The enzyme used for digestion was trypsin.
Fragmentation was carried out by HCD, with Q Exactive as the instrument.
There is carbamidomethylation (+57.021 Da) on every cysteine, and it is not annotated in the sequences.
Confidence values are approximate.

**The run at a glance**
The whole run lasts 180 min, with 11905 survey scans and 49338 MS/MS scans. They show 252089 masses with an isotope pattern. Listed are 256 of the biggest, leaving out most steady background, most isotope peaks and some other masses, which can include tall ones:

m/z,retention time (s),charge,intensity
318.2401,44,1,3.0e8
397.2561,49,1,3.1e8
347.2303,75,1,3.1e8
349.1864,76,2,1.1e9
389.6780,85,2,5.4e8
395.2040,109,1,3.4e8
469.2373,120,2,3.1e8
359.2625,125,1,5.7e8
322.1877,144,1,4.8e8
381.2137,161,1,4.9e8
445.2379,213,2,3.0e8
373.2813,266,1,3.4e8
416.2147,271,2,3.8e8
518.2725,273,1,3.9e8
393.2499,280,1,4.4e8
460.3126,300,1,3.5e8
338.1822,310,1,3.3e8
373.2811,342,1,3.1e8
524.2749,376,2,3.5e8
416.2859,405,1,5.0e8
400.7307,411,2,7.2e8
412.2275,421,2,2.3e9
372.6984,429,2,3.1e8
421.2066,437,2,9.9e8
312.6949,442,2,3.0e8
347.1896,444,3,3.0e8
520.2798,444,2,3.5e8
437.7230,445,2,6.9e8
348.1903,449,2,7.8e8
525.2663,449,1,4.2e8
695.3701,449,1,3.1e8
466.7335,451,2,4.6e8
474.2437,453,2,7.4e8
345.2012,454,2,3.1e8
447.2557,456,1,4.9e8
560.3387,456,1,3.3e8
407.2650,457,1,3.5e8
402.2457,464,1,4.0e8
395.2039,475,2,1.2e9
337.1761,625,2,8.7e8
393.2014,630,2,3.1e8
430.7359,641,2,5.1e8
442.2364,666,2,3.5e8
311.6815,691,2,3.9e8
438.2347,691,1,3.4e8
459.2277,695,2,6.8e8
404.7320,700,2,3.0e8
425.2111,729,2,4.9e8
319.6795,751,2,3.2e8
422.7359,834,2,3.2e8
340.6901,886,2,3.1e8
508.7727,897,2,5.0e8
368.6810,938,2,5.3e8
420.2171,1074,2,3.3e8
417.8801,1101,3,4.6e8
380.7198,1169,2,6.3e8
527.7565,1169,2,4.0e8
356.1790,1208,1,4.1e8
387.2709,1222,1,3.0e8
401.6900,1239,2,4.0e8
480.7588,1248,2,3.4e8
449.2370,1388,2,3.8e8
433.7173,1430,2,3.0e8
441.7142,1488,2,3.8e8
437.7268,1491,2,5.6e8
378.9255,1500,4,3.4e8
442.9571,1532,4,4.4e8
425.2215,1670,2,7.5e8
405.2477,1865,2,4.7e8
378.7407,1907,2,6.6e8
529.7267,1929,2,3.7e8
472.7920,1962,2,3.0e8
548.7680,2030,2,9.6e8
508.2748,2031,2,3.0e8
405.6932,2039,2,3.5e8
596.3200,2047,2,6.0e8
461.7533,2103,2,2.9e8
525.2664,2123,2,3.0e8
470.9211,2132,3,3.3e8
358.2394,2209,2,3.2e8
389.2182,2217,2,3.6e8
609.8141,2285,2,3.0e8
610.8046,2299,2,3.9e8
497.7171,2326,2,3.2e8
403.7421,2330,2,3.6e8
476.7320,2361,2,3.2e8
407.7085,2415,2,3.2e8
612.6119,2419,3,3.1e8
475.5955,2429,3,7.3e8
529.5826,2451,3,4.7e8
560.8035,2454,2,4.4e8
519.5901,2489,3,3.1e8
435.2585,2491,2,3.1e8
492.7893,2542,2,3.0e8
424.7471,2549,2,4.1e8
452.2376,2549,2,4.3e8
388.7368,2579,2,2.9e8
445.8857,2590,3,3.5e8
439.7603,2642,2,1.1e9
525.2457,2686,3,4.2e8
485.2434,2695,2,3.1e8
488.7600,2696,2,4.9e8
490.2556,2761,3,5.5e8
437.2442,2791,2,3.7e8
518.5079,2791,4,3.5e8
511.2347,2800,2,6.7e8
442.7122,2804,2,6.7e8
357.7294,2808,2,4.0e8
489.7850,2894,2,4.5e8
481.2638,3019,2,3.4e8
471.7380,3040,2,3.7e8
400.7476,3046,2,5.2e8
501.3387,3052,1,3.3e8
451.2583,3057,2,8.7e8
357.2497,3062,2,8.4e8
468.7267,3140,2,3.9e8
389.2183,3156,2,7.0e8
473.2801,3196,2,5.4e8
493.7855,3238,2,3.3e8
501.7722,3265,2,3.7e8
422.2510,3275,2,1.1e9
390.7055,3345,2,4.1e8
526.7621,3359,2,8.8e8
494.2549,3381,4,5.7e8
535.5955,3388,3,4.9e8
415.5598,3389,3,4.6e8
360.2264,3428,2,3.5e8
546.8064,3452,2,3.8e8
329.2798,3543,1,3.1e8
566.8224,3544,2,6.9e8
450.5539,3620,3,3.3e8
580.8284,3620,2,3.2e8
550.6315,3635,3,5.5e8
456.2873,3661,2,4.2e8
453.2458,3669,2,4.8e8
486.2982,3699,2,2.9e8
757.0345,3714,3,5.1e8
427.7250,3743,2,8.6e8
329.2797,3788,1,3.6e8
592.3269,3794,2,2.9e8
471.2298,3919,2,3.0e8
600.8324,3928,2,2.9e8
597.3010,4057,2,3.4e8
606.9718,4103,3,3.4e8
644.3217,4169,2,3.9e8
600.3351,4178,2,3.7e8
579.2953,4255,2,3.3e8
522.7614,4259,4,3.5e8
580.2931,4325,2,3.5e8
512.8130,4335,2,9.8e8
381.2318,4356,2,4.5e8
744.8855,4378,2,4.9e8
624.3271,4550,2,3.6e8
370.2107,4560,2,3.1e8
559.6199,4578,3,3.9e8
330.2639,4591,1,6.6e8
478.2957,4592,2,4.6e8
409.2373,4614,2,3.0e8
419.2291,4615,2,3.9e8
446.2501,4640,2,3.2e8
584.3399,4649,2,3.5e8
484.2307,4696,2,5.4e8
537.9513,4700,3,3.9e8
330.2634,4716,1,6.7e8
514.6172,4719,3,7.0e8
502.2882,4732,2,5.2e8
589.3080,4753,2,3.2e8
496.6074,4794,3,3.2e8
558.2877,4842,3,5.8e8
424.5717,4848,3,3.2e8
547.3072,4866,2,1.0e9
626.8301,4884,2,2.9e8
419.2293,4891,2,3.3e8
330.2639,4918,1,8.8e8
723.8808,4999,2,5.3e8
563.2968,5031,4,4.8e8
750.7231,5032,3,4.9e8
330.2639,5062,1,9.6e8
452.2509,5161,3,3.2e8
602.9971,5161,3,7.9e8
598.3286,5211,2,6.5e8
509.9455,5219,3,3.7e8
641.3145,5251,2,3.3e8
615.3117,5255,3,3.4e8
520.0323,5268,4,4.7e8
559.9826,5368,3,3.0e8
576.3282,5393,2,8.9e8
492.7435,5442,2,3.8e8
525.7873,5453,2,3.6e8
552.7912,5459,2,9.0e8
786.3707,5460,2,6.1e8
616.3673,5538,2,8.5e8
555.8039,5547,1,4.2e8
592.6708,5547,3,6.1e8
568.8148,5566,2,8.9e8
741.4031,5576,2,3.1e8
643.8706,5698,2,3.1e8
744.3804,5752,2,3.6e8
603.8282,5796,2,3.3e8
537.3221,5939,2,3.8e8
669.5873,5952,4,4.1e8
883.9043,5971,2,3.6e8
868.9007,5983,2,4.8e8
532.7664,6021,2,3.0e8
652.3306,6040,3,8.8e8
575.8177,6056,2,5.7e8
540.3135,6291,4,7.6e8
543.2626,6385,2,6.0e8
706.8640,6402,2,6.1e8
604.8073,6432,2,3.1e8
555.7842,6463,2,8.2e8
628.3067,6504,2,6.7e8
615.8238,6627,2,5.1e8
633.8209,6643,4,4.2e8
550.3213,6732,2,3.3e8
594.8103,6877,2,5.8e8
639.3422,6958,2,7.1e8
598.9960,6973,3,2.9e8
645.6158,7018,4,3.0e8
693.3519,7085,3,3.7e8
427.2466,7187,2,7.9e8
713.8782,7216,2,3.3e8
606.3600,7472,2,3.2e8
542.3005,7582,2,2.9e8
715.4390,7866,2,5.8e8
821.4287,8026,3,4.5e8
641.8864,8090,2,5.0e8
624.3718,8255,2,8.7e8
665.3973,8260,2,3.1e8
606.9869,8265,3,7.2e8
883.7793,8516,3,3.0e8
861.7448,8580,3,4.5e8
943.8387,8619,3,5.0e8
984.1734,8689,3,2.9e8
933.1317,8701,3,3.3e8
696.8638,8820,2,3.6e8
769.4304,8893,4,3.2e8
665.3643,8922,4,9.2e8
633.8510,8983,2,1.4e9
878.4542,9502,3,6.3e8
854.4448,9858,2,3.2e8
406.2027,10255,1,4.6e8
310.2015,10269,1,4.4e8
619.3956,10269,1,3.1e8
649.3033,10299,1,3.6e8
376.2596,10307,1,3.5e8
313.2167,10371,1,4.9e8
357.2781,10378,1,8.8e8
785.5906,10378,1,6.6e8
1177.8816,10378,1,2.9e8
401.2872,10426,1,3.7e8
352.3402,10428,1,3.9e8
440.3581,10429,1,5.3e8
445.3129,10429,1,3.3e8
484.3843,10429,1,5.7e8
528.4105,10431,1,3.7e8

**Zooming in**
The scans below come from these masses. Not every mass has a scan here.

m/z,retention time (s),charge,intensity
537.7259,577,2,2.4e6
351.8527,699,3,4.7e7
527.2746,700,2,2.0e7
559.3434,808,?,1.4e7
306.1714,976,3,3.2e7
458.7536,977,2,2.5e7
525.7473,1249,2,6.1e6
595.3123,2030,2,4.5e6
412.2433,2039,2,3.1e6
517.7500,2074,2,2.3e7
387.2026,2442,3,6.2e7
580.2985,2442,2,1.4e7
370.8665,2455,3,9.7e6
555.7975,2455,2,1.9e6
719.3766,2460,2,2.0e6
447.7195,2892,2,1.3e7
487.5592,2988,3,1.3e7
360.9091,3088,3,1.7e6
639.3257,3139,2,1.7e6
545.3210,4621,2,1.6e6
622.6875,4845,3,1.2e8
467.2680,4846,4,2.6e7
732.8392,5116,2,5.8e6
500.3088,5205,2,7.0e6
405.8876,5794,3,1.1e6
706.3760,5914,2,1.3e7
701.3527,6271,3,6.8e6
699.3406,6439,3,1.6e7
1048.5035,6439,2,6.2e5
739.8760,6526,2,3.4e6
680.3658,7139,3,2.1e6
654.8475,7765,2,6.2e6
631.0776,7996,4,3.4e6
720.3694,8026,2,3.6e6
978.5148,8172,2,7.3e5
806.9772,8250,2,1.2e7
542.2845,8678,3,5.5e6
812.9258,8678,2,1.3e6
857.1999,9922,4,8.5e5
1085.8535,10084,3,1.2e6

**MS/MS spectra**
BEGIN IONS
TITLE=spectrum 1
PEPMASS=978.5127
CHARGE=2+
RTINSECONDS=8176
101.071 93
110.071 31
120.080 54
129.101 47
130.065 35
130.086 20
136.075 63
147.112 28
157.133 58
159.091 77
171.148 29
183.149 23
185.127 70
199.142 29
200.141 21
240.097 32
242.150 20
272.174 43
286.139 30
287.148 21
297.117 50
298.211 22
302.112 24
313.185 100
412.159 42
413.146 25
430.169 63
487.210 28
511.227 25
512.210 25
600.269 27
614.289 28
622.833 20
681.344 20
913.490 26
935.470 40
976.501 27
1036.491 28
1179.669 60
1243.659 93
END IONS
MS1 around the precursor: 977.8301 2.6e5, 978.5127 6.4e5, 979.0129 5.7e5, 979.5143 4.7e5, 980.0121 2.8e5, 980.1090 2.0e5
Labelled peaks: 313.185 (b3+), 101.071 (Q immonium), 1243.659 (y12+), 159.091 (W immonium), 185.127 (b2+), 430.169 (int QWD), 1179.669 (y12-CH4SO+), 157.133 (a2+), 129.101 (y1-H2O+), 614.289 (b5+), 147.112 (y1+), 976.501 (y9+), 130.086 (y1-NH3+)
Peptide: AIQWDVPGLGLNEVAM[Oxidation]VK
Assignment confidence: very likely, 90%
Alternative assignments: none found

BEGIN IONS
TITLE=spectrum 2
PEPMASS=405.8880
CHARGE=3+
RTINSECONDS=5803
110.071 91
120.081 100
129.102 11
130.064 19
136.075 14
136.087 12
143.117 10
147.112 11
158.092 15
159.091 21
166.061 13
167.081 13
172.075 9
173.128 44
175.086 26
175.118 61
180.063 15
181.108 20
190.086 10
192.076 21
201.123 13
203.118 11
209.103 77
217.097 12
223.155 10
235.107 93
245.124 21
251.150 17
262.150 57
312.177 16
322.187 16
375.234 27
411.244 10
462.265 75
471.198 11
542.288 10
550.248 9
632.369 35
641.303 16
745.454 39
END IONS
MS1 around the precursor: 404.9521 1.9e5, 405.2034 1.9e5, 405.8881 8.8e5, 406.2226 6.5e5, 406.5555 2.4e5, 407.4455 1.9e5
Labelled peaks: 120.081 (F immonium), 235.107 (a2+), 110.071 (H immonium), 209.103 (int AH), 462.265 (y4+), 175.118 (y1+), 262.150 (y2+), 173.128 (int IS-CO), 745.454 (y7+), 632.369 (y6+), 375.234 (y3+), 245.124 (y2-NH3+), 181.108 (int AH-CO), 251.150 (int HL), 641.303 (b6+), 322.187 (int AHL), 158.092 (y1-NH3+), 201.123 (int IS), 471.198 (b4+), 223.155 (int HL-CO)
Peptide: DFAHLGISLSR
Assignment confidence: near certain, 99%
Alternative assignments: none found

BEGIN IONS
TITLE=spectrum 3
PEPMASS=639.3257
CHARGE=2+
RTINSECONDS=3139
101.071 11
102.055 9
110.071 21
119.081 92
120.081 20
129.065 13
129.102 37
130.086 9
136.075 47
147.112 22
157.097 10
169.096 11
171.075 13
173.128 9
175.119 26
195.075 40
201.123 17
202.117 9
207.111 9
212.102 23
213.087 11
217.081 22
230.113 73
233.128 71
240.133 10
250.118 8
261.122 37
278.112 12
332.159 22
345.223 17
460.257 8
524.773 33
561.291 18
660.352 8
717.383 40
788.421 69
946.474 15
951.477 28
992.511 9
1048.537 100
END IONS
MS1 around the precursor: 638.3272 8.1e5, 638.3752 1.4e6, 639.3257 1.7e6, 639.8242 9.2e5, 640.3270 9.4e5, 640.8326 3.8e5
Labelled peaks: 1048.537 (y10+), 230.113 (b2+), 233.128 (int PY-CO), 788.421 (y8+), 136.075 (Y immonium), 717.383 (y7+), 261.122 (int PY), 129.102 (int GV-CO), 524.773 (y10++), 951.477 (y9+), 175.119 (y1+), 212.102 (b2-H2O+), 332.159 (int PYA), 217.081 (int SE), 561.291 (y5+), 345.223 (y3+), 129.065 (int AG), 213.087 (b2-NH3+), 101.071 (Q immonium), 157.097 (int GV), 202.117 (a2+), 102.055 (E immonium), 660.352 (y6+)
Peptide: TQPYAGVSEGLR
Assignment confidence: near certain, 99%
Alternative assignments: none found

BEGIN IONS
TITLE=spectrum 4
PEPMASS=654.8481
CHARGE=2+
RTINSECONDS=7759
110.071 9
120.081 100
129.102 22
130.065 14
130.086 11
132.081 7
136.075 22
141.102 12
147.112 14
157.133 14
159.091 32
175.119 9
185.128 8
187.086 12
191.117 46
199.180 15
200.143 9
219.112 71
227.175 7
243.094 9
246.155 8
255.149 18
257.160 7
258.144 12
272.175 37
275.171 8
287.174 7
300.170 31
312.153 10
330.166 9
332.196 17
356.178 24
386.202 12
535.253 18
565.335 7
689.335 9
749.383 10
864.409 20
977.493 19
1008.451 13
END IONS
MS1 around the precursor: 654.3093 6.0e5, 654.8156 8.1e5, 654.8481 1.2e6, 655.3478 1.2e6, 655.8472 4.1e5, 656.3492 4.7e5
Labelled peaks: 120.081 (F immonium), 219.112 (b2+), 191.117 (a2+), 129.102 (y1-H2O+), 864.409 (y7+), 977.493 (y8+), 535.253 (y4+), 332.196 (b3+), 199.180 (int IL-CO), 147.112 (y1+), 157.133 (int AI-CO), 258.144 (y2-NH3+), 386.202 (y3-H2O+), 130.086 (y1-NH3+), 312.153 (int LDT-H2O), 749.383 (y6+), 330.166 (int LDT), 275.171 (y2+), 185.128 (int AI), 257.160 (y2-H2O+), 227.175 (int IL)
Peptide: FAILDTIMEQK
Assignment confidence: near certain, 99%
Alternative assignments: none found

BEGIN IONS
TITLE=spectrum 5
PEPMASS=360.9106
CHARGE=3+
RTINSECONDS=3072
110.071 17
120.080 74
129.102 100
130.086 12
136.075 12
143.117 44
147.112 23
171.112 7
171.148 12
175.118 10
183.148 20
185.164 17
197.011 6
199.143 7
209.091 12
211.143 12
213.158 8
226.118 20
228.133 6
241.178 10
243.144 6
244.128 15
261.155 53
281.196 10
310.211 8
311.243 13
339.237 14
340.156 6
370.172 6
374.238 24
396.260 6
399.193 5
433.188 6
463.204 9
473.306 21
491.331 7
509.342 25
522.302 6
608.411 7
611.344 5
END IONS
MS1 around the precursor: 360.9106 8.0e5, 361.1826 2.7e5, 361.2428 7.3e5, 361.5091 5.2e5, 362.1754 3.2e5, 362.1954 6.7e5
Labelled peaks: 129.102 (y1-H2O+), 261.155 (y2+), 143.117 (a2+), 509.342 (b5+), 374.238 (y3+), 147.112 (y1+), 473.306 (y4+), 244.128 (y2-NH3+), 339.237 (int LKP), 130.086 (y1-NH3+), 281.196 (b3-H2O+), 310.211 (int PIV), 491.331 (b5-H2O+), 171.112 (b2+), 608.411 (b6+), 243.144 (y2-H2O+), 396.260 (b4+)
Peptide: GLKPIVVINK
Assignment confidence: near certain, 99%
Alternative assignments: none found

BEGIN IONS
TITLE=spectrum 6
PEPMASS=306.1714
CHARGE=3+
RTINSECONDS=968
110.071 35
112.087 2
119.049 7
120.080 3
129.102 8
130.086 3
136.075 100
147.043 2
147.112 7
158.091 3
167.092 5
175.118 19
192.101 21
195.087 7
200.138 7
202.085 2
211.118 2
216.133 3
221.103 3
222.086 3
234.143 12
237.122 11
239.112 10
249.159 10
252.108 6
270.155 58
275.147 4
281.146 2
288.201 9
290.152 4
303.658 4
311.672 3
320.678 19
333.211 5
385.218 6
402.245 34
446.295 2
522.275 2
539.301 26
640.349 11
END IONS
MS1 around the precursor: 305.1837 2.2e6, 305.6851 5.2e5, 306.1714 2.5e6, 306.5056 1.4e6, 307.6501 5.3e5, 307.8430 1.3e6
Labelled peaks: 136.075 (Y immonium), 270.155 (y4++), 110.071 (H immonium), 402.245 (y3+), 539.301 (y4+), 175.118 (y1+), 320.678 (y5++), 640.349 (y5+), 249.159 (a2+), 239.112 (int TH), 288.201 (y2+), 252.108 (int HN), 385.218 (y3-NH3+), 158.091 (y1-NH3+), 311.672 (y5-H2O++), 221.103 (int TH-H2O), 211.118 (int TH-CO), 112.087 (R-NH3 immonium), 522.275 (y4-NH3+)
Peptide: LYTHNIR
Assignment confidence: near certain, 99%
Alternative assignments: none found

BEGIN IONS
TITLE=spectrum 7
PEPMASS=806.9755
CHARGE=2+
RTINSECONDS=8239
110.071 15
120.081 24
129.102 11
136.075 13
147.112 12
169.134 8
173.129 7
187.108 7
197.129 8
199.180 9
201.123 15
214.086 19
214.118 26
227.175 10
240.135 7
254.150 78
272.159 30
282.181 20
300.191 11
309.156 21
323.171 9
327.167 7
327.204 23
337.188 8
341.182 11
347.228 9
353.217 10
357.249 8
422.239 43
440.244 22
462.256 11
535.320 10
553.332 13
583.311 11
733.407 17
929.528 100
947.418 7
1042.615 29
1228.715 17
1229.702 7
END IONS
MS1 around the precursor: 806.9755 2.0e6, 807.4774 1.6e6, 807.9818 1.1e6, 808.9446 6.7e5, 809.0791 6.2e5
Labelled peaks: 929.528 (y9+), 254.150 (b3-H2O+), 272.159 (b3+), 1042.615 (y10+), 282.181 (int ISV-H2O), 733.407 (y7+), 1228.715 (y12+), 201.123 (int SI), 553.332 (b6-H2O+), 147.112 (y1+), 583.311 (int PVGTID), 129.102 (y1-H2O+), 462.256 (y4+), 300.191 (int ISV), 227.175 (int II), 199.180 (int II-CO), 347.228 (y3+), 197.129 (int PV), 169.134 (int PV-CO), 187.108 (int SV), 173.129 (int SI-CO)
Peptide: ASIISVLPVGTIDSLK
Assignment confidence: near certain, 99%
Alternative assignments: none found

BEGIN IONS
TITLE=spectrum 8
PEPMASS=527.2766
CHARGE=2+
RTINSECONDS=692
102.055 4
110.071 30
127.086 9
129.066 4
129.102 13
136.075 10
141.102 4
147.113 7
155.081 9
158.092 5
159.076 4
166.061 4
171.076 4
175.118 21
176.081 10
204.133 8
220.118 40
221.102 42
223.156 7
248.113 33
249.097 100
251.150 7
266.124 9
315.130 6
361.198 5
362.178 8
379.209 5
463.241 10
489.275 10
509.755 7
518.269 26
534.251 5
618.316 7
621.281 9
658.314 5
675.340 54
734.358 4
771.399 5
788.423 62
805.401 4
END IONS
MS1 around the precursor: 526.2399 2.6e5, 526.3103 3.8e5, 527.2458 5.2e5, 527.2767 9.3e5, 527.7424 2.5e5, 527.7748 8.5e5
Labelled peaks: 249.097 (b2-NH3+), 788.423 (y6+), 675.340 (y5+), 248.113 (b2-H2O+), 110.071 (H immonium), 518.269 (precursor-H2O++), 129.102 (y1-H2O+), 489.275 (y4+), 463.241 (y7++), 266.124 (b2+), 362.178 (b3-NH3+), 251.150 (int HL), 223.156 (int HL-CO), 147.113 (y1+), 771.399 (y6-NH3+), 379.209 (b3+), 658.314 (y5-NH3+), 361.198 (b3-H2O+)
Peptide: QHLWNDLK
Assignment confidence: near certain, 98%
Alternative assignments: none found

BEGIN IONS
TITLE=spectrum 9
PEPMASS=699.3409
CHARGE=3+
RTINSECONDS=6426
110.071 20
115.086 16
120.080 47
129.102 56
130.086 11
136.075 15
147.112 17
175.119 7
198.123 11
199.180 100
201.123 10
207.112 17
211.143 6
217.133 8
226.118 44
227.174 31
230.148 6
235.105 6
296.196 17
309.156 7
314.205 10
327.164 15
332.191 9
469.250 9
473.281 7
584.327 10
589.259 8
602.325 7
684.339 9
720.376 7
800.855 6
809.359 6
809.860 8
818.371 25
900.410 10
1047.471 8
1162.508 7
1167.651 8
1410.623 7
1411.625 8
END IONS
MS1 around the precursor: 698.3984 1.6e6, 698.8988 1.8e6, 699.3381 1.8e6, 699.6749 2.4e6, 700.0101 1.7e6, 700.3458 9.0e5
Labelled peaks: 199.180 (a2+), 129.102 (y1-H2O+), 120.080 (F immonium), 226.118 (int PQ), 227.174 (b2+), 818.371 (y14++), 110.071 (H immonium), 207.112 (int SF-CO), 147.112 (y1+), 296.196 (b3-H2O+), 327.164 (int PQT), 198.123 (int PQ-CO), 130.086 (y1-NH3+), 900.410 (y8+), 314.205 (b3+), 201.123 (int IS), 332.191 (y3+), 684.339 (y6+), 469.250 (y4+), 809.860 (y14-NH3++), 589.259 (int PQTFD), 1411.625 (y12+ isotope), 1410.623 (y12+), 1162.508 (y10+), 309.156 (int PQT-H2O), 809.359 (y14-H2O++), 235.105 (int SF)
Peptide: IISFPQTFDFSESQHGQK
Assignment confidence: near certain, 99%
Alternative assignments: none found

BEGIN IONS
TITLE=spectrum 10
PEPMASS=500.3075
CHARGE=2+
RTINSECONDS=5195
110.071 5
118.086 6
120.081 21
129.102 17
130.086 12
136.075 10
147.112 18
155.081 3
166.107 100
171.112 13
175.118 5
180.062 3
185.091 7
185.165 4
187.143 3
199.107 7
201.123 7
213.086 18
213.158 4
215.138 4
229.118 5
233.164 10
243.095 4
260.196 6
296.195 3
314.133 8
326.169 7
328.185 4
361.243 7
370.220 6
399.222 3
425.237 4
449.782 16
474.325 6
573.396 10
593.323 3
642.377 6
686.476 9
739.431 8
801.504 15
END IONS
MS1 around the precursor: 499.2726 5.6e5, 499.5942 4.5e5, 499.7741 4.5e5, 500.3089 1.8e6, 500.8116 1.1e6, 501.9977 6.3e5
Labelled peaks: 147.112 (y1+), 129.102 (y1-H2O+), 449.782 (y8++), 801.504 (y7+), 171.112 (a2+), 130.086 (y1-NH3+), 573.396 (y5+), 686.476 (y6+), 314.133 (b3+), 361.243 (y3+), 199.107 (b2+), 326.169 (int PDI), 474.325 (y4+), 260.196 (y2+), 328.185 (int DIV), 425.237 (int PDIV)
Peptide: TPDIVLTLK
Assignment confidence: near certain, 99%
Alternative assignments: none found

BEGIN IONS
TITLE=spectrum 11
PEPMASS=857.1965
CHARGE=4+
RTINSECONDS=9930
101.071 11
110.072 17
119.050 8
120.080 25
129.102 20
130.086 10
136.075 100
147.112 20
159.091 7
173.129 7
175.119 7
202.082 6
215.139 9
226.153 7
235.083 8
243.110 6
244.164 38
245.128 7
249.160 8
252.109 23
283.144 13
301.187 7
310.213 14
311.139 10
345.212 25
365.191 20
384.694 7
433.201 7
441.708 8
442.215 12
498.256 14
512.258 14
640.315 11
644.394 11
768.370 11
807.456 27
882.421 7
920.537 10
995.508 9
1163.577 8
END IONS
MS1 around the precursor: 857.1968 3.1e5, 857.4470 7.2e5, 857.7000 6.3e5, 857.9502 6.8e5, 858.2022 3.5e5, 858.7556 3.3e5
Labelled peaks: 136.075 (Y immonium), 244.164 (y2+), 807.456 (y7+), 345.212 (y3+), 120.080 (F immonium), 252.109 (b2+), 147.112 (y1+), 129.102 (y1-H2O+), 365.191 (b3+), 110.072 (H immonium), 310.213 (int PVI), 512.258 (b4+), 498.256 (b8++), 101.071 (Q immonium), 768.370 (b6+), 644.394 (y6+), 640.315 (b5+), 130.086 (y1-NH3+), 920.537 (y8+), 215.139 (int IT), 995.508 (b8+), 235.083 (b2-NH3+), 441.708 (b7++), 1163.577 (b20-NH3++), 384.694 (b6++), 226.153 (y2-H2O+), 882.421 (b7+), 433.201 (b7-NH3++), 202.082 (int SN), 243.110 (int QN)
Peptide: NHIFQQNLIDEISNHPVIETYLYSVITPK
Assignment confidence: very likely, 90%
Alternative assignments: none found

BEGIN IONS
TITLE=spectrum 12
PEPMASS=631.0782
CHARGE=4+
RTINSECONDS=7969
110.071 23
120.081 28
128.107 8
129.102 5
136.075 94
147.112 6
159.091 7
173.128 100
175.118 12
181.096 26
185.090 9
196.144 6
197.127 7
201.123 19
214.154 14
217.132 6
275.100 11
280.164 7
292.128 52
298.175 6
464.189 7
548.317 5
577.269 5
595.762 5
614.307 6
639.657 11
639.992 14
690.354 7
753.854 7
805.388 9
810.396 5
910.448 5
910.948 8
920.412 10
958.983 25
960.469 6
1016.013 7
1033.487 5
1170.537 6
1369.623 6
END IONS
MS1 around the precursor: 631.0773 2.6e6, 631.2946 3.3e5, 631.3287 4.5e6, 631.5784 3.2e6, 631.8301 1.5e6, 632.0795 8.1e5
Labelled peaks: 173.128 (a2+), 136.075 (Y immonium), 292.128 (int YQ), 958.983 (y16++), 110.071 (H immonium), 201.123 (b2+), 639.992 (y16+++ isotope), 175.118 (y1+), 639.657 (y16+++), 920.412 (y7+), 185.090 (int PS), 805.388 (y6+), 910.948 (y15++ isotope), 280.164 (int IPS-H2O), 753.854 (y12++), 464.189 (y3+), 690.354 (y5+), 298.175 (int IPS), 1369.623 (y11+), 1170.537 (y9+), 577.269 (y4+), 810.396 (y13++), 548.317 (int PSILH), 1033.487 (y8+), 910.448 (y15++)
Peptide: SIYQIPSILHAQHLDDLICER
Assignment confidence: near certain, 99%
Alternative assignments: none found

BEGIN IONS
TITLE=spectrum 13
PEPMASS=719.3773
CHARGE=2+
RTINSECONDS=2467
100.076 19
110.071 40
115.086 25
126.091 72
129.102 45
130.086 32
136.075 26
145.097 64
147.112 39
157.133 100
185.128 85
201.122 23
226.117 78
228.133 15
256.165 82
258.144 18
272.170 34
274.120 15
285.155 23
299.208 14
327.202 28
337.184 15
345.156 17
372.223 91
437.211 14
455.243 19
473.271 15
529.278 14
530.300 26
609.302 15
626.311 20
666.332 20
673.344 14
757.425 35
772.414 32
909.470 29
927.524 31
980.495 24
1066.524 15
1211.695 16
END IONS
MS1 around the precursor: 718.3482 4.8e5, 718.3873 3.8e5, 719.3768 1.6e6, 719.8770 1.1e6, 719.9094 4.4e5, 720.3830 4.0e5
Labelled peaks: 157.133 (a2+), 372.223 (y3+), 185.128 (b2+), 256.165 (b3+), 226.117 (int PQ), 129.102 (y1-H2O+), 110.071 (H immonium), 147.112 (y1+), 130.086 (y1-NH3+), 772.414 (y7+), 909.470 (y8+), 327.202 (b4+), 666.332 (b7+), 455.243 (y8++), 258.144 (y2-NH3+), 345.156 (int AAMA), 473.271 (y4+), 1066.524 (b11+), 274.120 (int AAM), 673.344 (y6+), 529.278 (b6+), 437.211 (int AHVE), 299.208 (a4+)
Peptide: AIAAMAHVEATPQK
Assignment confidence: near certain, 99%
Alternative assignments: none found

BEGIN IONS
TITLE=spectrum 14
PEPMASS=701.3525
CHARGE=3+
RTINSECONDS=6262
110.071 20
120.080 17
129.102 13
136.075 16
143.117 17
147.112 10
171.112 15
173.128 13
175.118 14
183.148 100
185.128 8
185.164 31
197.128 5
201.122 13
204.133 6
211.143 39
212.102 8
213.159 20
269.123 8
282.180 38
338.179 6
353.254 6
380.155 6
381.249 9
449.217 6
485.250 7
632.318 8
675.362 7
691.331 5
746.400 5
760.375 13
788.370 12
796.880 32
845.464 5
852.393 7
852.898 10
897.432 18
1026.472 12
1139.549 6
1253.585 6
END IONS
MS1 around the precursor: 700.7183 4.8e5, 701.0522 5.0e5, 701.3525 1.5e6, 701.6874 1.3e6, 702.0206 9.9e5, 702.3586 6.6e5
Labelled peaks: 183.148 (a2+), 211.143 (b2+), 282.180 (b3+), 796.880 (y13++), 110.071 (H immonium), 897.432 (y6+), 120.080 (F immonium), 143.117 (int AV-CO), 136.075 (Y immonium), 171.112 (int AV), 175.118 (y1+), 760.375 (y5+), 1026.472 (y7+), 788.370 (y13-NH3++), 852.898 (y14-NH3++), 381.249 (b4+), 632.318 (y4+), 269.123 (int PNG), 185.128 (int IA), 212.102 (int PN), 485.250 (y3+), 852.393 (y14-H2O++), 353.254 (a4+), 338.179 (y2+), 1139.549 (y8+), 449.217 (y6++), 1253.585 (y9+), 691.331 (y11++)
Peptide: PIAVEPNGANLEHQFFYR
Assignment confidence: near certain, 99%
Alternative assignments: none found

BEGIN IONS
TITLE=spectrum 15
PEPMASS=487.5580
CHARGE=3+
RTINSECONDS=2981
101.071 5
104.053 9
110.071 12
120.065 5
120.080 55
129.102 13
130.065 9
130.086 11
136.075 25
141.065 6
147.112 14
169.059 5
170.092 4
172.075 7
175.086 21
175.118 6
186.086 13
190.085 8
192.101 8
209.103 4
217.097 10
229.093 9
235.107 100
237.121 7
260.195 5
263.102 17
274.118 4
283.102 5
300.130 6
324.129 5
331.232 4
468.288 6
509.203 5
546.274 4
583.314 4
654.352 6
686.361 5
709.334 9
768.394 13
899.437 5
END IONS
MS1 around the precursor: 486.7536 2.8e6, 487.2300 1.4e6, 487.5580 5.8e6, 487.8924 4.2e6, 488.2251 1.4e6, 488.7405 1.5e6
Labelled peaks: 235.107 (a2+), 120.080 (F immonium), 263.102 (b2+), 147.112 (y1+), 186.086 (int AN), 129.102 (y1-H2O+), 768.394 (y7+), 110.071 (H immonium), 130.086 (y1-NH3+), 104.053 (M immonium), 229.093 (int NN), 654.352 (y6+), 300.130 (int ANN), 468.288 (y4+), 899.437 (y8+), 324.129 (int ADH), 260.195 (y2+), 209.103 (int HA), 331.232 (y3+), 583.314 (y5+)
Peptide: DFANNMNADHAIK
Assignment confidence: near certain, 99%
Alternative assignments: none found

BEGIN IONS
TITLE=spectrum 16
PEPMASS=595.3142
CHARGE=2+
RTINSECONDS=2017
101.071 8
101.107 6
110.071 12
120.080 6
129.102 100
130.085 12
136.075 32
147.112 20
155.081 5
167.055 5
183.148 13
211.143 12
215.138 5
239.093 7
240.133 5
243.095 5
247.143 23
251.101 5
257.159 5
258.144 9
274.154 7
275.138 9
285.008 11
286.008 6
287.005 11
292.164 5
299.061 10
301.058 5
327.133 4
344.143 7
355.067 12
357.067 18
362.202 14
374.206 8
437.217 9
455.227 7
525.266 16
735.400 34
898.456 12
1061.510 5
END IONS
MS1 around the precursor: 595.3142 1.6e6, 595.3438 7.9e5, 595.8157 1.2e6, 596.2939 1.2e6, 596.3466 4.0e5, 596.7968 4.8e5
Labelled peaks: 129.102 (y1-H2O+), 735.400 (y6+), 136.075 (Y immonium), 147.112 (y1+), 525.266 (y4+), 362.202 (y3+), 898.456 (y7+), 130.085 (y1-NH3+), 258.144 (y2-NH3+), 275.138 (b2-NH3+), 437.217 (b3-H2O+), 374.206 (int YPL), 101.071 (Q immonium), 455.227 (b3+), 274.154 (b2-H2O+), 101.107 (a1+), 292.164 (b2+), 257.159 (y2-H2O+)
Peptide: KYYPLYSQK
Assignment confidence: toss-up, 50%
Alternative assignments: KYYPIYSQK, toss-up, 50%

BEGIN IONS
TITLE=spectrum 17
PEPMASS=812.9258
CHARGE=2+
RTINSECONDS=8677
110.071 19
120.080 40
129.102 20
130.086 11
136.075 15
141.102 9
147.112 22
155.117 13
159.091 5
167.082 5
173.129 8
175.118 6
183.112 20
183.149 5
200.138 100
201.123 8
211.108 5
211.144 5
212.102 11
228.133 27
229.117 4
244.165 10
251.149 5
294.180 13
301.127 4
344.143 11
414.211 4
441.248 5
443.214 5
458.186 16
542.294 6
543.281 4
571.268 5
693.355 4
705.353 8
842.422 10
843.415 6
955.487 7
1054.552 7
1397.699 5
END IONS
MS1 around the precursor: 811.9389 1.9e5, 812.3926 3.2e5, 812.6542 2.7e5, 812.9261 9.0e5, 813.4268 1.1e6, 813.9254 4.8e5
Labelled peaks: 200.138 (a2+), 120.080 (F immonium), 228.133 (b2+), 147.112 (y1+), 129.102 (y1-H2O+), 110.071 (H immonium), 458.186 (b4+), 136.075 (Y immonium), 294.180 (y2+), 130.086 (y1-NH3+), 344.143 (int IDD), 842.422 (y6+), 201.123 (int ID-CO), 705.353 (y5+), 955.487 (y7+), 542.294 (y4+), 211.108 (b2-NH3+), 441.248 (y3+), 571.268 (b5+), 1397.699 (y11+), 443.214 (int DDIV), 251.149 (int LH), 229.117 (int ID), 301.127 (int HY), 414.211 (int LHY)
Peptide: NIDDIVLHYTFFK
Assignment confidence: near certain, 99%
Alternative assignments: none found

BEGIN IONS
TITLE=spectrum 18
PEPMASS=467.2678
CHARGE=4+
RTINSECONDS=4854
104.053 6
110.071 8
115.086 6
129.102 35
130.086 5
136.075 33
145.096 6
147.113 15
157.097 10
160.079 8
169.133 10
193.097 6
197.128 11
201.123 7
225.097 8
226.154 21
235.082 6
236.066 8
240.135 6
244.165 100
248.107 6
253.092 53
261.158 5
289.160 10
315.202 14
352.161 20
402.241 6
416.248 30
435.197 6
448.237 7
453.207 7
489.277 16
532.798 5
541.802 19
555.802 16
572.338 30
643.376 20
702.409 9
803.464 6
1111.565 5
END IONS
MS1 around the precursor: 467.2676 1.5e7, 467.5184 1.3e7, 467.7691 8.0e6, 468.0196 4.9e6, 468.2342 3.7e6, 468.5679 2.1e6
Labelled peaks: 244.165 (y2+), 253.092 (b2+), 129.102 (y1-H2O+), 136.075 (Y immonium), 416.248 (y4+), 572.338 (y6+), 226.154 (y2-H2O+), 352.161 (b3+), 643.376 (y7+), 555.802 (b10++), 147.113 (y1+), 315.202 (y3+), 197.128 (int PV), 157.097 (int GV), 169.133 (int PV-CO), 110.071 (H immonium), 225.097 (a2+), 201.123 (int VT), 453.207 (b4+), 435.197 (b4-H2O+), 235.082 (b2-H2O+), 130.086 (y1-NH3+)
Peptide: DHVTKPVIGYIAGVTAPK
Assignment confidence: near certain, 99%
Alternative assignments: none found

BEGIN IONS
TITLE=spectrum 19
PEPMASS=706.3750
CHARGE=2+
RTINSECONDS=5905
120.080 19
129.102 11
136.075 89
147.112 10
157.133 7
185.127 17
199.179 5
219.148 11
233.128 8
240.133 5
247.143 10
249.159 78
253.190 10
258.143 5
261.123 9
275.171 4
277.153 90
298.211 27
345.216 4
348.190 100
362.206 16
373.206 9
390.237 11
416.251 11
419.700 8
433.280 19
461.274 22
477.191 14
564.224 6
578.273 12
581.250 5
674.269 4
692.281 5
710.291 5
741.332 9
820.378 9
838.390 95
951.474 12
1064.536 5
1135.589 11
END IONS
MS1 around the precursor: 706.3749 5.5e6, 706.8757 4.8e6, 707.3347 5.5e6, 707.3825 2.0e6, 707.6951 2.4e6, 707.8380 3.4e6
Labelled peaks: 348.190 (b3+), 838.390 (y7+), 277.153 (b2+), 136.075 (Y immonium), 249.159 (a2+), 298.211 (int LAL), 461.274 (b4+), 433.280 (a4+), 185.127 (int LA), 362.206 (y3+), 951.474 (y8+), 578.273 (y5+), 129.102 (y1-H2O+), 1135.589 (y10+), 147.112 (y1+), 261.123 (int PY), 820.378 (y7-H2O+), 741.332 (y6+), 233.128 (int PY-CO), 419.700 (y7++), 157.133 (int LA-CO), 564.224 (int PYTDS), 692.281 (int PYTDSQ), 258.143 (y2-NH3+), 275.171 (y2+)
Peptide: YLALIPYTDSQK
Assignment confidence: near certain, 99%
Alternative assignments: none found

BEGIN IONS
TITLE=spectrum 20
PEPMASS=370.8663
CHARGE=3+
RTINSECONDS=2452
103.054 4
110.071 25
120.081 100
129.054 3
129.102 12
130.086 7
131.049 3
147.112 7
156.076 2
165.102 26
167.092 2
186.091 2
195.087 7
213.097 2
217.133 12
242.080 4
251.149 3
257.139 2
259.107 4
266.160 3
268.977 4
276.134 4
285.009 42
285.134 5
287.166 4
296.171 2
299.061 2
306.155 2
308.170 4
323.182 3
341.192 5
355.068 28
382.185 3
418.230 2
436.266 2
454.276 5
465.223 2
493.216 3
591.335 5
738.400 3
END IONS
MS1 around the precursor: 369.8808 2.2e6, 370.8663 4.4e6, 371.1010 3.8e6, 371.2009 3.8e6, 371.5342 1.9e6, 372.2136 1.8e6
Labelled peaks: 120.081 (F immonium), 110.071 (H immonium), 129.102 (y1-H2O+), 195.087 (int GH), 130.086 (y1-NH3+), 147.112 (y1+), 341.192 (y3+), 454.276 (y4+), 591.335 (y5+), 285.134 (int FH), 259.107 (b2-NH3+), 308.170 (int HLG), 276.134 (b2+), 266.160 (y2-H2O+), 251.149 (int HL), 382.185 (int PFH), 738.400 (y6+), 323.182 (y3-H2O+), 167.092 (int GH-CO), 296.171 (y5++), 257.139 (int FH-CO), 418.230 (y7++), 436.266 (y4-H2O+)
Peptide: FQPFHLGHK
Assignment confidence: near certain, 99%
Alternative assignments: none found

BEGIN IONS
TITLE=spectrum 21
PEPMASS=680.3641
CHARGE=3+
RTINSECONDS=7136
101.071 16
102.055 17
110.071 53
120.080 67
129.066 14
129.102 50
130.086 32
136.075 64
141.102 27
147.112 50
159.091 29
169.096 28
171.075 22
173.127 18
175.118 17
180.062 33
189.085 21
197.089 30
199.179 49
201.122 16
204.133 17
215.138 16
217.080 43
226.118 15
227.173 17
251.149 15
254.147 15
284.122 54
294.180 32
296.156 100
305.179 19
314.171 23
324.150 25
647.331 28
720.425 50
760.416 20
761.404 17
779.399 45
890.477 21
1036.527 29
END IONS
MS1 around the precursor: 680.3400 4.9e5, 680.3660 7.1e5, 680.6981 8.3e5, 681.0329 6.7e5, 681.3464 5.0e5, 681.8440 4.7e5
Labelled peaks: 296.156 (int AEL-H2O), 120.080 (F immonium), 284.122 (int PAD), 110.071 (H immonium), 129.102 (y1-H2O+), 147.112 (y1+), 720.425 (y6+), 779.399 (b7+), 130.086 (y1-NH3+), 294.180 (y2+), 314.171 (int AEL), 102.055 (E immonium), 204.133 (y3++), 215.138 (a2+)
Peptide: IEHTINAPADGTVAELLFK
Assignment confidence: very likely, 90%
Alternative assignments: none found

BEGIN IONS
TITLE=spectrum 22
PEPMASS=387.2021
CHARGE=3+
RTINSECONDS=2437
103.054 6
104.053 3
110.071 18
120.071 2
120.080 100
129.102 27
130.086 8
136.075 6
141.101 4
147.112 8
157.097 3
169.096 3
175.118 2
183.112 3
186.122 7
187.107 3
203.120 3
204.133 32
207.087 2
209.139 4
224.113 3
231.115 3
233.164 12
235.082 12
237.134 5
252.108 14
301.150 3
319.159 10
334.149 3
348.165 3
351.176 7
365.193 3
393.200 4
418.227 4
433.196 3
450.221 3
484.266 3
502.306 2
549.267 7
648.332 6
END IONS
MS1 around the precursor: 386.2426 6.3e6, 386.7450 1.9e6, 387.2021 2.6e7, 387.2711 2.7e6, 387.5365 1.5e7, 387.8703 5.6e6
Labelled peaks: 120.080 (F immonium), 204.133 (y2+), 129.102 (y1-H2O+), 110.071 (H immonium), 252.108 (int NH), 233.164 (a2+), 319.159 (y3+), 147.112 (y1+), 130.086 (y1-NH3+), 186.122 (y2-H2O+), 549.267 (y5+), 351.176 (int NHV), 648.332 (y6+), 237.134 (int HV), 418.227 (y4+), 393.200 (y7++), 209.139 (int HV-CO), 365.193 (int INH), 104.053 (M immonium), 203.120 (int VM-CO), 450.221 (y8++), 224.113 (int NH-CO), 231.115 (int VM), 301.150 (y3-H2O+), 187.107 (y2-NH3+)
Peptide: FINHVMVDGK
Assignment confidence: near certain, 99%
Alternative assignments: none found

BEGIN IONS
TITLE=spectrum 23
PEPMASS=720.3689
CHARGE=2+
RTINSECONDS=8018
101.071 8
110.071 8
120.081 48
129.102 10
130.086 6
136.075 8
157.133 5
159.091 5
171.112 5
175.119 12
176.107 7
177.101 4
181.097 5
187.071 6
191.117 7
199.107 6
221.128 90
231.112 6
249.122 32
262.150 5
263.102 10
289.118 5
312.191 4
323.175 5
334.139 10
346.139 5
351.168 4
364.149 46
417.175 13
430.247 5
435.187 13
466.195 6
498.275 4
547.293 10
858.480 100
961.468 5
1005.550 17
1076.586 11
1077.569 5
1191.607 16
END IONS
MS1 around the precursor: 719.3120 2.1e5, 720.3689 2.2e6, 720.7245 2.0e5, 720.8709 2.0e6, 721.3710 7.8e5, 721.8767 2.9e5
Labelled peaks: 858.480 (y7+), 221.128 (a2+), 120.081 (F immonium), 364.149 (b3+), 249.122 (b2+), 1005.550 (y8+), 1191.607 (y10+), 435.187 (b4+), 417.175 (b4-H2O+), 175.119 (y1+), 1076.586 (y9+), 334.139 (int FDA), 263.102 (int FD), 547.293 (y4+), 231.112 (b2-H2O+), 199.107 (int PT), 187.071 (int DA), 346.139 (b3-H2O+), 159.091 (W immonium), 171.112 (int PT-CO), 181.097 (int PT-H2O), 262.150 (y2+), 312.191 (int PTI)
Peptide: TFDAFPTIWVSR
Assignment confidence: near certain, 99%
Alternative assignments: none found

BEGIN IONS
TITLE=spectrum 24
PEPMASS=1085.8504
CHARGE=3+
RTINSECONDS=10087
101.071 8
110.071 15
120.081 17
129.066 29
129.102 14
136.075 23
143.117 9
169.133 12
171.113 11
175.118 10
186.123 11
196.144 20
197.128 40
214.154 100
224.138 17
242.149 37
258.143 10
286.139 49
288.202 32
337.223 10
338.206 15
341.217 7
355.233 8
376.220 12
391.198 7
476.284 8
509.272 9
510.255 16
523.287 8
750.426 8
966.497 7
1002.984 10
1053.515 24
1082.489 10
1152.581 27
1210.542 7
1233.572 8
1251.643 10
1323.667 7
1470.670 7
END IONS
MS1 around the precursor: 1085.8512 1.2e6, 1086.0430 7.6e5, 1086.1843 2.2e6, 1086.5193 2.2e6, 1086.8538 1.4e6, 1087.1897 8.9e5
Labelled peaks: 214.154 (a2+), 286.139 (int LGD), 242.149 (b2+), 1152.581 (y20++), 136.075 (Y immonium), 224.138 (b2-H2O+), 120.081 (F immonium), 510.255 (b5-NH3+), 338.206 (b3-NH3+), 110.071 (H immonium), 129.102 (y1-H2O+), 376.220 (y3+), 171.113 (int LG), 258.143 (y2-NH3+), 337.223 (b3-H2O+), 1082.489 (y9+), 1002.984 (y17++), 143.117 (int LG-CO), 509.272 (b5-H2O+), 355.233 (b3+), 523.287 (y4+), 101.071 (a1+), 1233.572 (b11-H2O+), 1323.667 (y11+), 1210.542 (y10+)
Peptide: QILGDYFDALDPNHSVFLQSDIDEFTQK
Assignment confidence: very likely, 90%
Alternative assignments: none found

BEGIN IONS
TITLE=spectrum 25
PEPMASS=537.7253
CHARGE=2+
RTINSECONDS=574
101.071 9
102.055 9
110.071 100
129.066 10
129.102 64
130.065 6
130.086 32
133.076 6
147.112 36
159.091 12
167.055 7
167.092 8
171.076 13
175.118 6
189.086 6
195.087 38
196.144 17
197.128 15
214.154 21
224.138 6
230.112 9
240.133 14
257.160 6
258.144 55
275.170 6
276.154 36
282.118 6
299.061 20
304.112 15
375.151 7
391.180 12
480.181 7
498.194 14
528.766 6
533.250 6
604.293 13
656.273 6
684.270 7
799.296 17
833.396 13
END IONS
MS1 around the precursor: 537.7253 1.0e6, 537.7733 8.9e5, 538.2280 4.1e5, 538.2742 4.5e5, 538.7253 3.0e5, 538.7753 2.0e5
Labelled peaks: 110.071 (H immonium), 129.102 (y1-H2O+), 258.144 (y2-H2O+), 195.087 (b2+), 147.112 (y1+), 276.154 (y2+), 130.086 (y1-NH3+), 799.296 (b7+), 304.112 (int SSE), 498.194 (b5+), 391.180 (y3+), 159.091 (W immonium), 102.055 (E immonium), 167.092 (a2+), 480.181 (b5-H2O+), 684.270 (b6+), 282.118 (b3+), 656.273 (a6+)
Peptide: HGSSEWN[Deamidated]EK
Assignment confidence: near certain, 99%
Alternative assignments: none found

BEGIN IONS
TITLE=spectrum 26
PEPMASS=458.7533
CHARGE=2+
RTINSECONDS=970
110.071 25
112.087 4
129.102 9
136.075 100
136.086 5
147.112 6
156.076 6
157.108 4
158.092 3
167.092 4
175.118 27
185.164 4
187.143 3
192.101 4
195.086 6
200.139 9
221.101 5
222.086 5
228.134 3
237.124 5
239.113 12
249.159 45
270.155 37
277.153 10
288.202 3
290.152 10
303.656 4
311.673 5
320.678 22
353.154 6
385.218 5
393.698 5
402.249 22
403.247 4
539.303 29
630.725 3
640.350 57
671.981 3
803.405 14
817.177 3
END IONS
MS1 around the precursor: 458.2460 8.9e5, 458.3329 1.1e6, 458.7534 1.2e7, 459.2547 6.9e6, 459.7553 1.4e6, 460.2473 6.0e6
The same neutral mass as scan 6, at another charge and at about the same time. The peaks in common include scan 6's y1+, y2+, y3+, y4+, y4++, y5+ and y5++.
Labelled peaks: 136.075 (Y immonium), 640.350 (y5+), 249.159 (a2+), 270.155 (y4++), 539.303 (y4+), 175.118 (y1+), 110.071 (H immonium), 402.249 (y3+), 320.678 (y5++), 803.405 (y6+), 239.113 (int TH), 277.153 (b2+), 200.139 (int NI-CO), 353.154 (int THN), 385.218 (y3-NH3+), 393.698 (y6-NH3++), 311.673 (y5-H2O++), 221.101 (int TH-H2O), 157.108 (y1-H2O+), 112.087 (R-NH3 immonium), 228.134 (int NI), 288.202 (y2+), 158.092 (y1-NH3+)
Peptide: LYTHNIR
Assignment confidence: near certain, 99%
Alternative assignments: none found

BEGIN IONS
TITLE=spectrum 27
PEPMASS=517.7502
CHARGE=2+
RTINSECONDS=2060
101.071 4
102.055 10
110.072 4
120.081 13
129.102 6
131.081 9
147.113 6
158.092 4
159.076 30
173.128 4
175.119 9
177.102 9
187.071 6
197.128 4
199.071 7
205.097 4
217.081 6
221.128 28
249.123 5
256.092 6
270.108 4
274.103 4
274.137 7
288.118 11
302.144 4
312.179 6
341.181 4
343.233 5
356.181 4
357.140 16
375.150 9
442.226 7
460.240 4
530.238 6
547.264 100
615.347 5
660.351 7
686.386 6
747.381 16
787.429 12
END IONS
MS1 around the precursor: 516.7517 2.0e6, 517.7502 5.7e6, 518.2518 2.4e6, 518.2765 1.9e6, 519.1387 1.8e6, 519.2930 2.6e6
Labelled peaks: 547.264 (y5+), 159.076 (b2+), 747.381 (y7+), 357.140 (b4-H2O+), 288.118 (b3+), 102.055 (E immonium), 131.081 (a2+), 175.119 (y1+), 375.150 (b4+), 199.071 (int ES-H2O), 660.351 (y6+), 274.137 (y5++), 530.238 (y5-NH3+), 187.071 (int GE), 256.092 (int GES-H2O), 217.081 (int ES), 274.103 (int GES), 302.144 (y3-NH3+), 158.092 (y1-NH3+), 270.108 (b3-H2O+)
Peptide: TGESIPMSGR
Assignment confidence: near certain, 99%
Alternative assignments: none found

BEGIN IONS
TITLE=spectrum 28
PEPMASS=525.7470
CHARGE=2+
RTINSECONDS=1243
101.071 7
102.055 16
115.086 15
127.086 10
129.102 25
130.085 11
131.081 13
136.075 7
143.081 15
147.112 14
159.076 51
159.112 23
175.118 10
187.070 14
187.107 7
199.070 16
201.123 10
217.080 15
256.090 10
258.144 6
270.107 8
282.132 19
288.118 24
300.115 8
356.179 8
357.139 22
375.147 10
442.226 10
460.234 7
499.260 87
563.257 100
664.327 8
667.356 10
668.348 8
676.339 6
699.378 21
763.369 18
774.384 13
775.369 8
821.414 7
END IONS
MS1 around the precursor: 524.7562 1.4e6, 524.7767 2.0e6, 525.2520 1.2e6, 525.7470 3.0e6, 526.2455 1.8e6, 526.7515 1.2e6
Against scan 27, this peptide measures about 15.99 Da heavier. The peaks in common include scan 27's b2+, b3+, b4+ and y1+. Moved by the same mass, divided by the ion's charge: that scan's y5+ to 563.257, y5++ to 282.132, y6+ to 676.339, y7+ to 763.369.
Labelled peaks: 563.257 (y5+), 499.260 (y5-CH4SO+), 159.076 (b2+), 288.118 (b3+), 357.139 (b4-H2O+), 699.378 (y7-CH4SO+), 282.132 (y5++), 763.369 (y7+), 102.055 (E immonium), 199.070 (int ES-H2O), 217.080 (int ES), 187.070 (int GE), 131.081 (a2+), 375.147 (b4+), 201.123 (int SI), 175.118 (y1+), 270.107 (b3-H2O+), 676.339 (y6+)
Peptide: TGESIPM[Oxidation]SGR
Assignment confidence: near certain, 99%
Alternative assignments: none found

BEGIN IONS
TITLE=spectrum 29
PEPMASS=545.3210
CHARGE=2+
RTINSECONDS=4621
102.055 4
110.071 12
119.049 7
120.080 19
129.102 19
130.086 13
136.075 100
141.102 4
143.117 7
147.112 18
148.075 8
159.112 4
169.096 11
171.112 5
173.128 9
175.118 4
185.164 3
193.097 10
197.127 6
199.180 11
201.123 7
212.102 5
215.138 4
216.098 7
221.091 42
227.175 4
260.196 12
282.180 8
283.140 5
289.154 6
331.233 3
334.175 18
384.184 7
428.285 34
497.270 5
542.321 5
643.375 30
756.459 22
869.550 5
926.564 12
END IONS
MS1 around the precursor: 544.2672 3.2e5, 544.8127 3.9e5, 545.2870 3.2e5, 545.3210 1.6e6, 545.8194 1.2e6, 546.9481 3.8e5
Labelled peaks: 136.075 (Y immonium), 221.091 (b2+), 428.285 (y4+), 643.375 (y6+), 756.459 (y7+), 129.102 (y1-H2O+), 334.175 (b3+), 147.112 (y1+), 130.086 (y1-NH3+), 926.564 (y9+), 260.196 (y2+), 169.096 (int PA), 199.180 (int LL-CO), 193.097 (a2+), 282.180 (int PAL), 384.184 (int TNPA), 143.117 (int GL-CO), 216.098 (int TN), 197.127 (int LT-H2O), 869.550 (y8+), 283.140 (int NPA), 171.112 (int GL), 212.102 (int NP), 215.138 (int LT), 141.102 (int PA-CO), 227.175 (int LL), 331.233 (y3+)
Peptide: YGLLTNPALK
Assignment confidence: near certain, 99%
Alternative assignments: none found

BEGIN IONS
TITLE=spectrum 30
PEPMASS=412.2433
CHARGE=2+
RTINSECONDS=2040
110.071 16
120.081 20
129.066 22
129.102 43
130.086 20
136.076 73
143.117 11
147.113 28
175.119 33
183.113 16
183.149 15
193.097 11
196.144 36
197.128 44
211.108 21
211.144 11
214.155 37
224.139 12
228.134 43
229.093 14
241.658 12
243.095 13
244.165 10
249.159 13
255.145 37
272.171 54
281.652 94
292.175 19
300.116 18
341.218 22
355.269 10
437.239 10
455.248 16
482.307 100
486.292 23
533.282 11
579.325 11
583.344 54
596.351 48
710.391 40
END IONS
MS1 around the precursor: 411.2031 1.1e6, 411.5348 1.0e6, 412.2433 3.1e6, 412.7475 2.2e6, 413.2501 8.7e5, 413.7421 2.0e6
Labelled peaks: 482.307 (y4+), 272.171 (y2+), 596.351 (y5+), 228.134 (b2+), 710.391 (y6+), 255.145 (y2-NH3+), 175.119 (y1+), 211.108 (b2-NH3+), 241.658 (y4++), 579.325 (y5-NH3+)
Peptide: INNPIPR
Assignment confidence: near certain, 98%
Alternative assignments: none found

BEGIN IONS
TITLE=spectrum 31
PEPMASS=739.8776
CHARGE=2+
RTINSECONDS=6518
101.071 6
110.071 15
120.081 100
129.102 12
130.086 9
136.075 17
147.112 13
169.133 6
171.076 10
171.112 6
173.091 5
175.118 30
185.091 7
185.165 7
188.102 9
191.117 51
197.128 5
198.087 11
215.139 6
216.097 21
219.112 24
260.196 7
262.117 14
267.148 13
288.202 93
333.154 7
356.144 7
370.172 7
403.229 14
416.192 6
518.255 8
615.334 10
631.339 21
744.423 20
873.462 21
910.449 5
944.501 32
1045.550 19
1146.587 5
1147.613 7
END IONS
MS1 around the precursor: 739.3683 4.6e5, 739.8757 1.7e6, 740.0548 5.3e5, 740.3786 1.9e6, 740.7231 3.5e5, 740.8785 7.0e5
Labelled peaks: 120.081 (F immonium), 288.202 (y2+), 191.117 (a2+), 944.501 (y8+), 175.118 (y1+), 219.112 (b2+), 873.462 (y7+), 631.339 (y5+), 216.097 (int NT), 744.423 (y6+), 1045.550 (y9+), 403.229 (y3+), 262.117 (int FN), 198.087 (int NT-H2O), 188.102 (int NT-CO), 518.255 (y4+), 333.154 (b3+), 416.192 (b4-H2O+), 1146.587 (y10+), 173.091 (int TA)
Peptide: AFNTTAEIIDDIR
Assignment confidence: near certain, 99%
Alternative assignments: none found

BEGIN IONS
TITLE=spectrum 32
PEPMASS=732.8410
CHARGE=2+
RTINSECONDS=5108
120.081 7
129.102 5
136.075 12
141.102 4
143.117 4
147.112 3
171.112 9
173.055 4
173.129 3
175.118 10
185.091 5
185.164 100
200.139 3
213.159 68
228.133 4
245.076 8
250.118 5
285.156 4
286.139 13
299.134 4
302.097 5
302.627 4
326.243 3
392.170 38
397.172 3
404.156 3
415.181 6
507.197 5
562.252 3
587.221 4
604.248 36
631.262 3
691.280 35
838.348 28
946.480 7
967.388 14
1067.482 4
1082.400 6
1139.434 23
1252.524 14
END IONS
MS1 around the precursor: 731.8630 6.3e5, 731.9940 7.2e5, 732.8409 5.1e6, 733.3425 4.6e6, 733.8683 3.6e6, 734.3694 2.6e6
Labelled peaks: 185.164 (a2+), 213.159 (b2+), 392.170 (y3+), 604.248 (y5+), 691.280 (y6+), 838.348 (y7+), 1139.434 (y10+), 967.388 (y8+), 1252.524 (y11+), 286.139 (int LGD), 175.118 (y1+), 171.112 (int LG), 245.076 (int DE), 120.081 (F immonium), 415.181 (int LGDE), 302.097 (int GDE), 507.197 (y4+), 185.091 (int SP), 143.117 (int LG-CO), 587.221 (y5-NH3+), 173.055 (int GD), 326.243 (b3+)
Peptide: IVLGDEFSPDGCR
Assignment confidence: near certain, 99%
Alternative assignments: none found

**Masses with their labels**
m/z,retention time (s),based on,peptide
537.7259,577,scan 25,HGSSEWN[Deamidated]EK
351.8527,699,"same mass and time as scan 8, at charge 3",QHLWNDLK
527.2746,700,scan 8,QHLWNDLK
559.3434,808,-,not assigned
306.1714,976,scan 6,LYTHNIR
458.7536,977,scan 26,LYTHNIR
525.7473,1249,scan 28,TGESIPM[Oxidation]SGR
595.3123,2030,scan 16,KYYPLYSQK (I or L uncertain)
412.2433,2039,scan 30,INNPIPR
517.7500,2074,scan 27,TGESIPMSGR
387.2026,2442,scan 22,FINHVMVDGK
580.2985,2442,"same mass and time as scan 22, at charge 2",FINHVMVDGK
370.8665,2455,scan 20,FQPFHLGHK
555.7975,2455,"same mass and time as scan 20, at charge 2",FQPFHLGHK
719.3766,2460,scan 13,AIAAMAHVEATPQK
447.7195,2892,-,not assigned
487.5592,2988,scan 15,DFANNMNADHAIK
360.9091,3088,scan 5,GLKPIVVINK
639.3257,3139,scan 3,TQPYAGVSEGLR
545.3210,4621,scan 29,YGLLTNPALK
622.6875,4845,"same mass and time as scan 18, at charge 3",DHVTKPVIGYIAGVTAPK
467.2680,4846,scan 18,DHVTKPVIGYIAGVTAPK
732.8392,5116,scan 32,IVLGDEFSPDGCR
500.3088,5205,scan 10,TPDIVLTLK
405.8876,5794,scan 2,DFAHLGISLSR
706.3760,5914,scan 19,YLALIPYTDSQK
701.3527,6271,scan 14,PIAVEPNGANLEHQFFYR
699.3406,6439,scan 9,IISFPQTFDFSESQHGQK
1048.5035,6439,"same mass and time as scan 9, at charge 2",IISFPQTFDFSESQHGQK
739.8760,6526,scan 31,AFNTTAEIIDDIR
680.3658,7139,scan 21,IEHTINAPADGTVAELLFK
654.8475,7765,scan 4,FAILDTIMEQK
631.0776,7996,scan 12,SIYQIPSILHAQHLDDLICER
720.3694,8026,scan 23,TFDAFPTIWVSR
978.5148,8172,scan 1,AIQWDVPGLGLNEVAM[Oxidation]VK
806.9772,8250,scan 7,ASIISVLPVGTIDSLK
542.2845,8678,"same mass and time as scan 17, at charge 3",NIDDIVLHYTFFK
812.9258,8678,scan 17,NIDDIVLHYTFFK
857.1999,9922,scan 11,NHIFQQNLIDEISNHPVIETYLYSVITPK
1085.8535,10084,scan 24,QILGDYFDALDPNHSVFLQSDIDEFTQK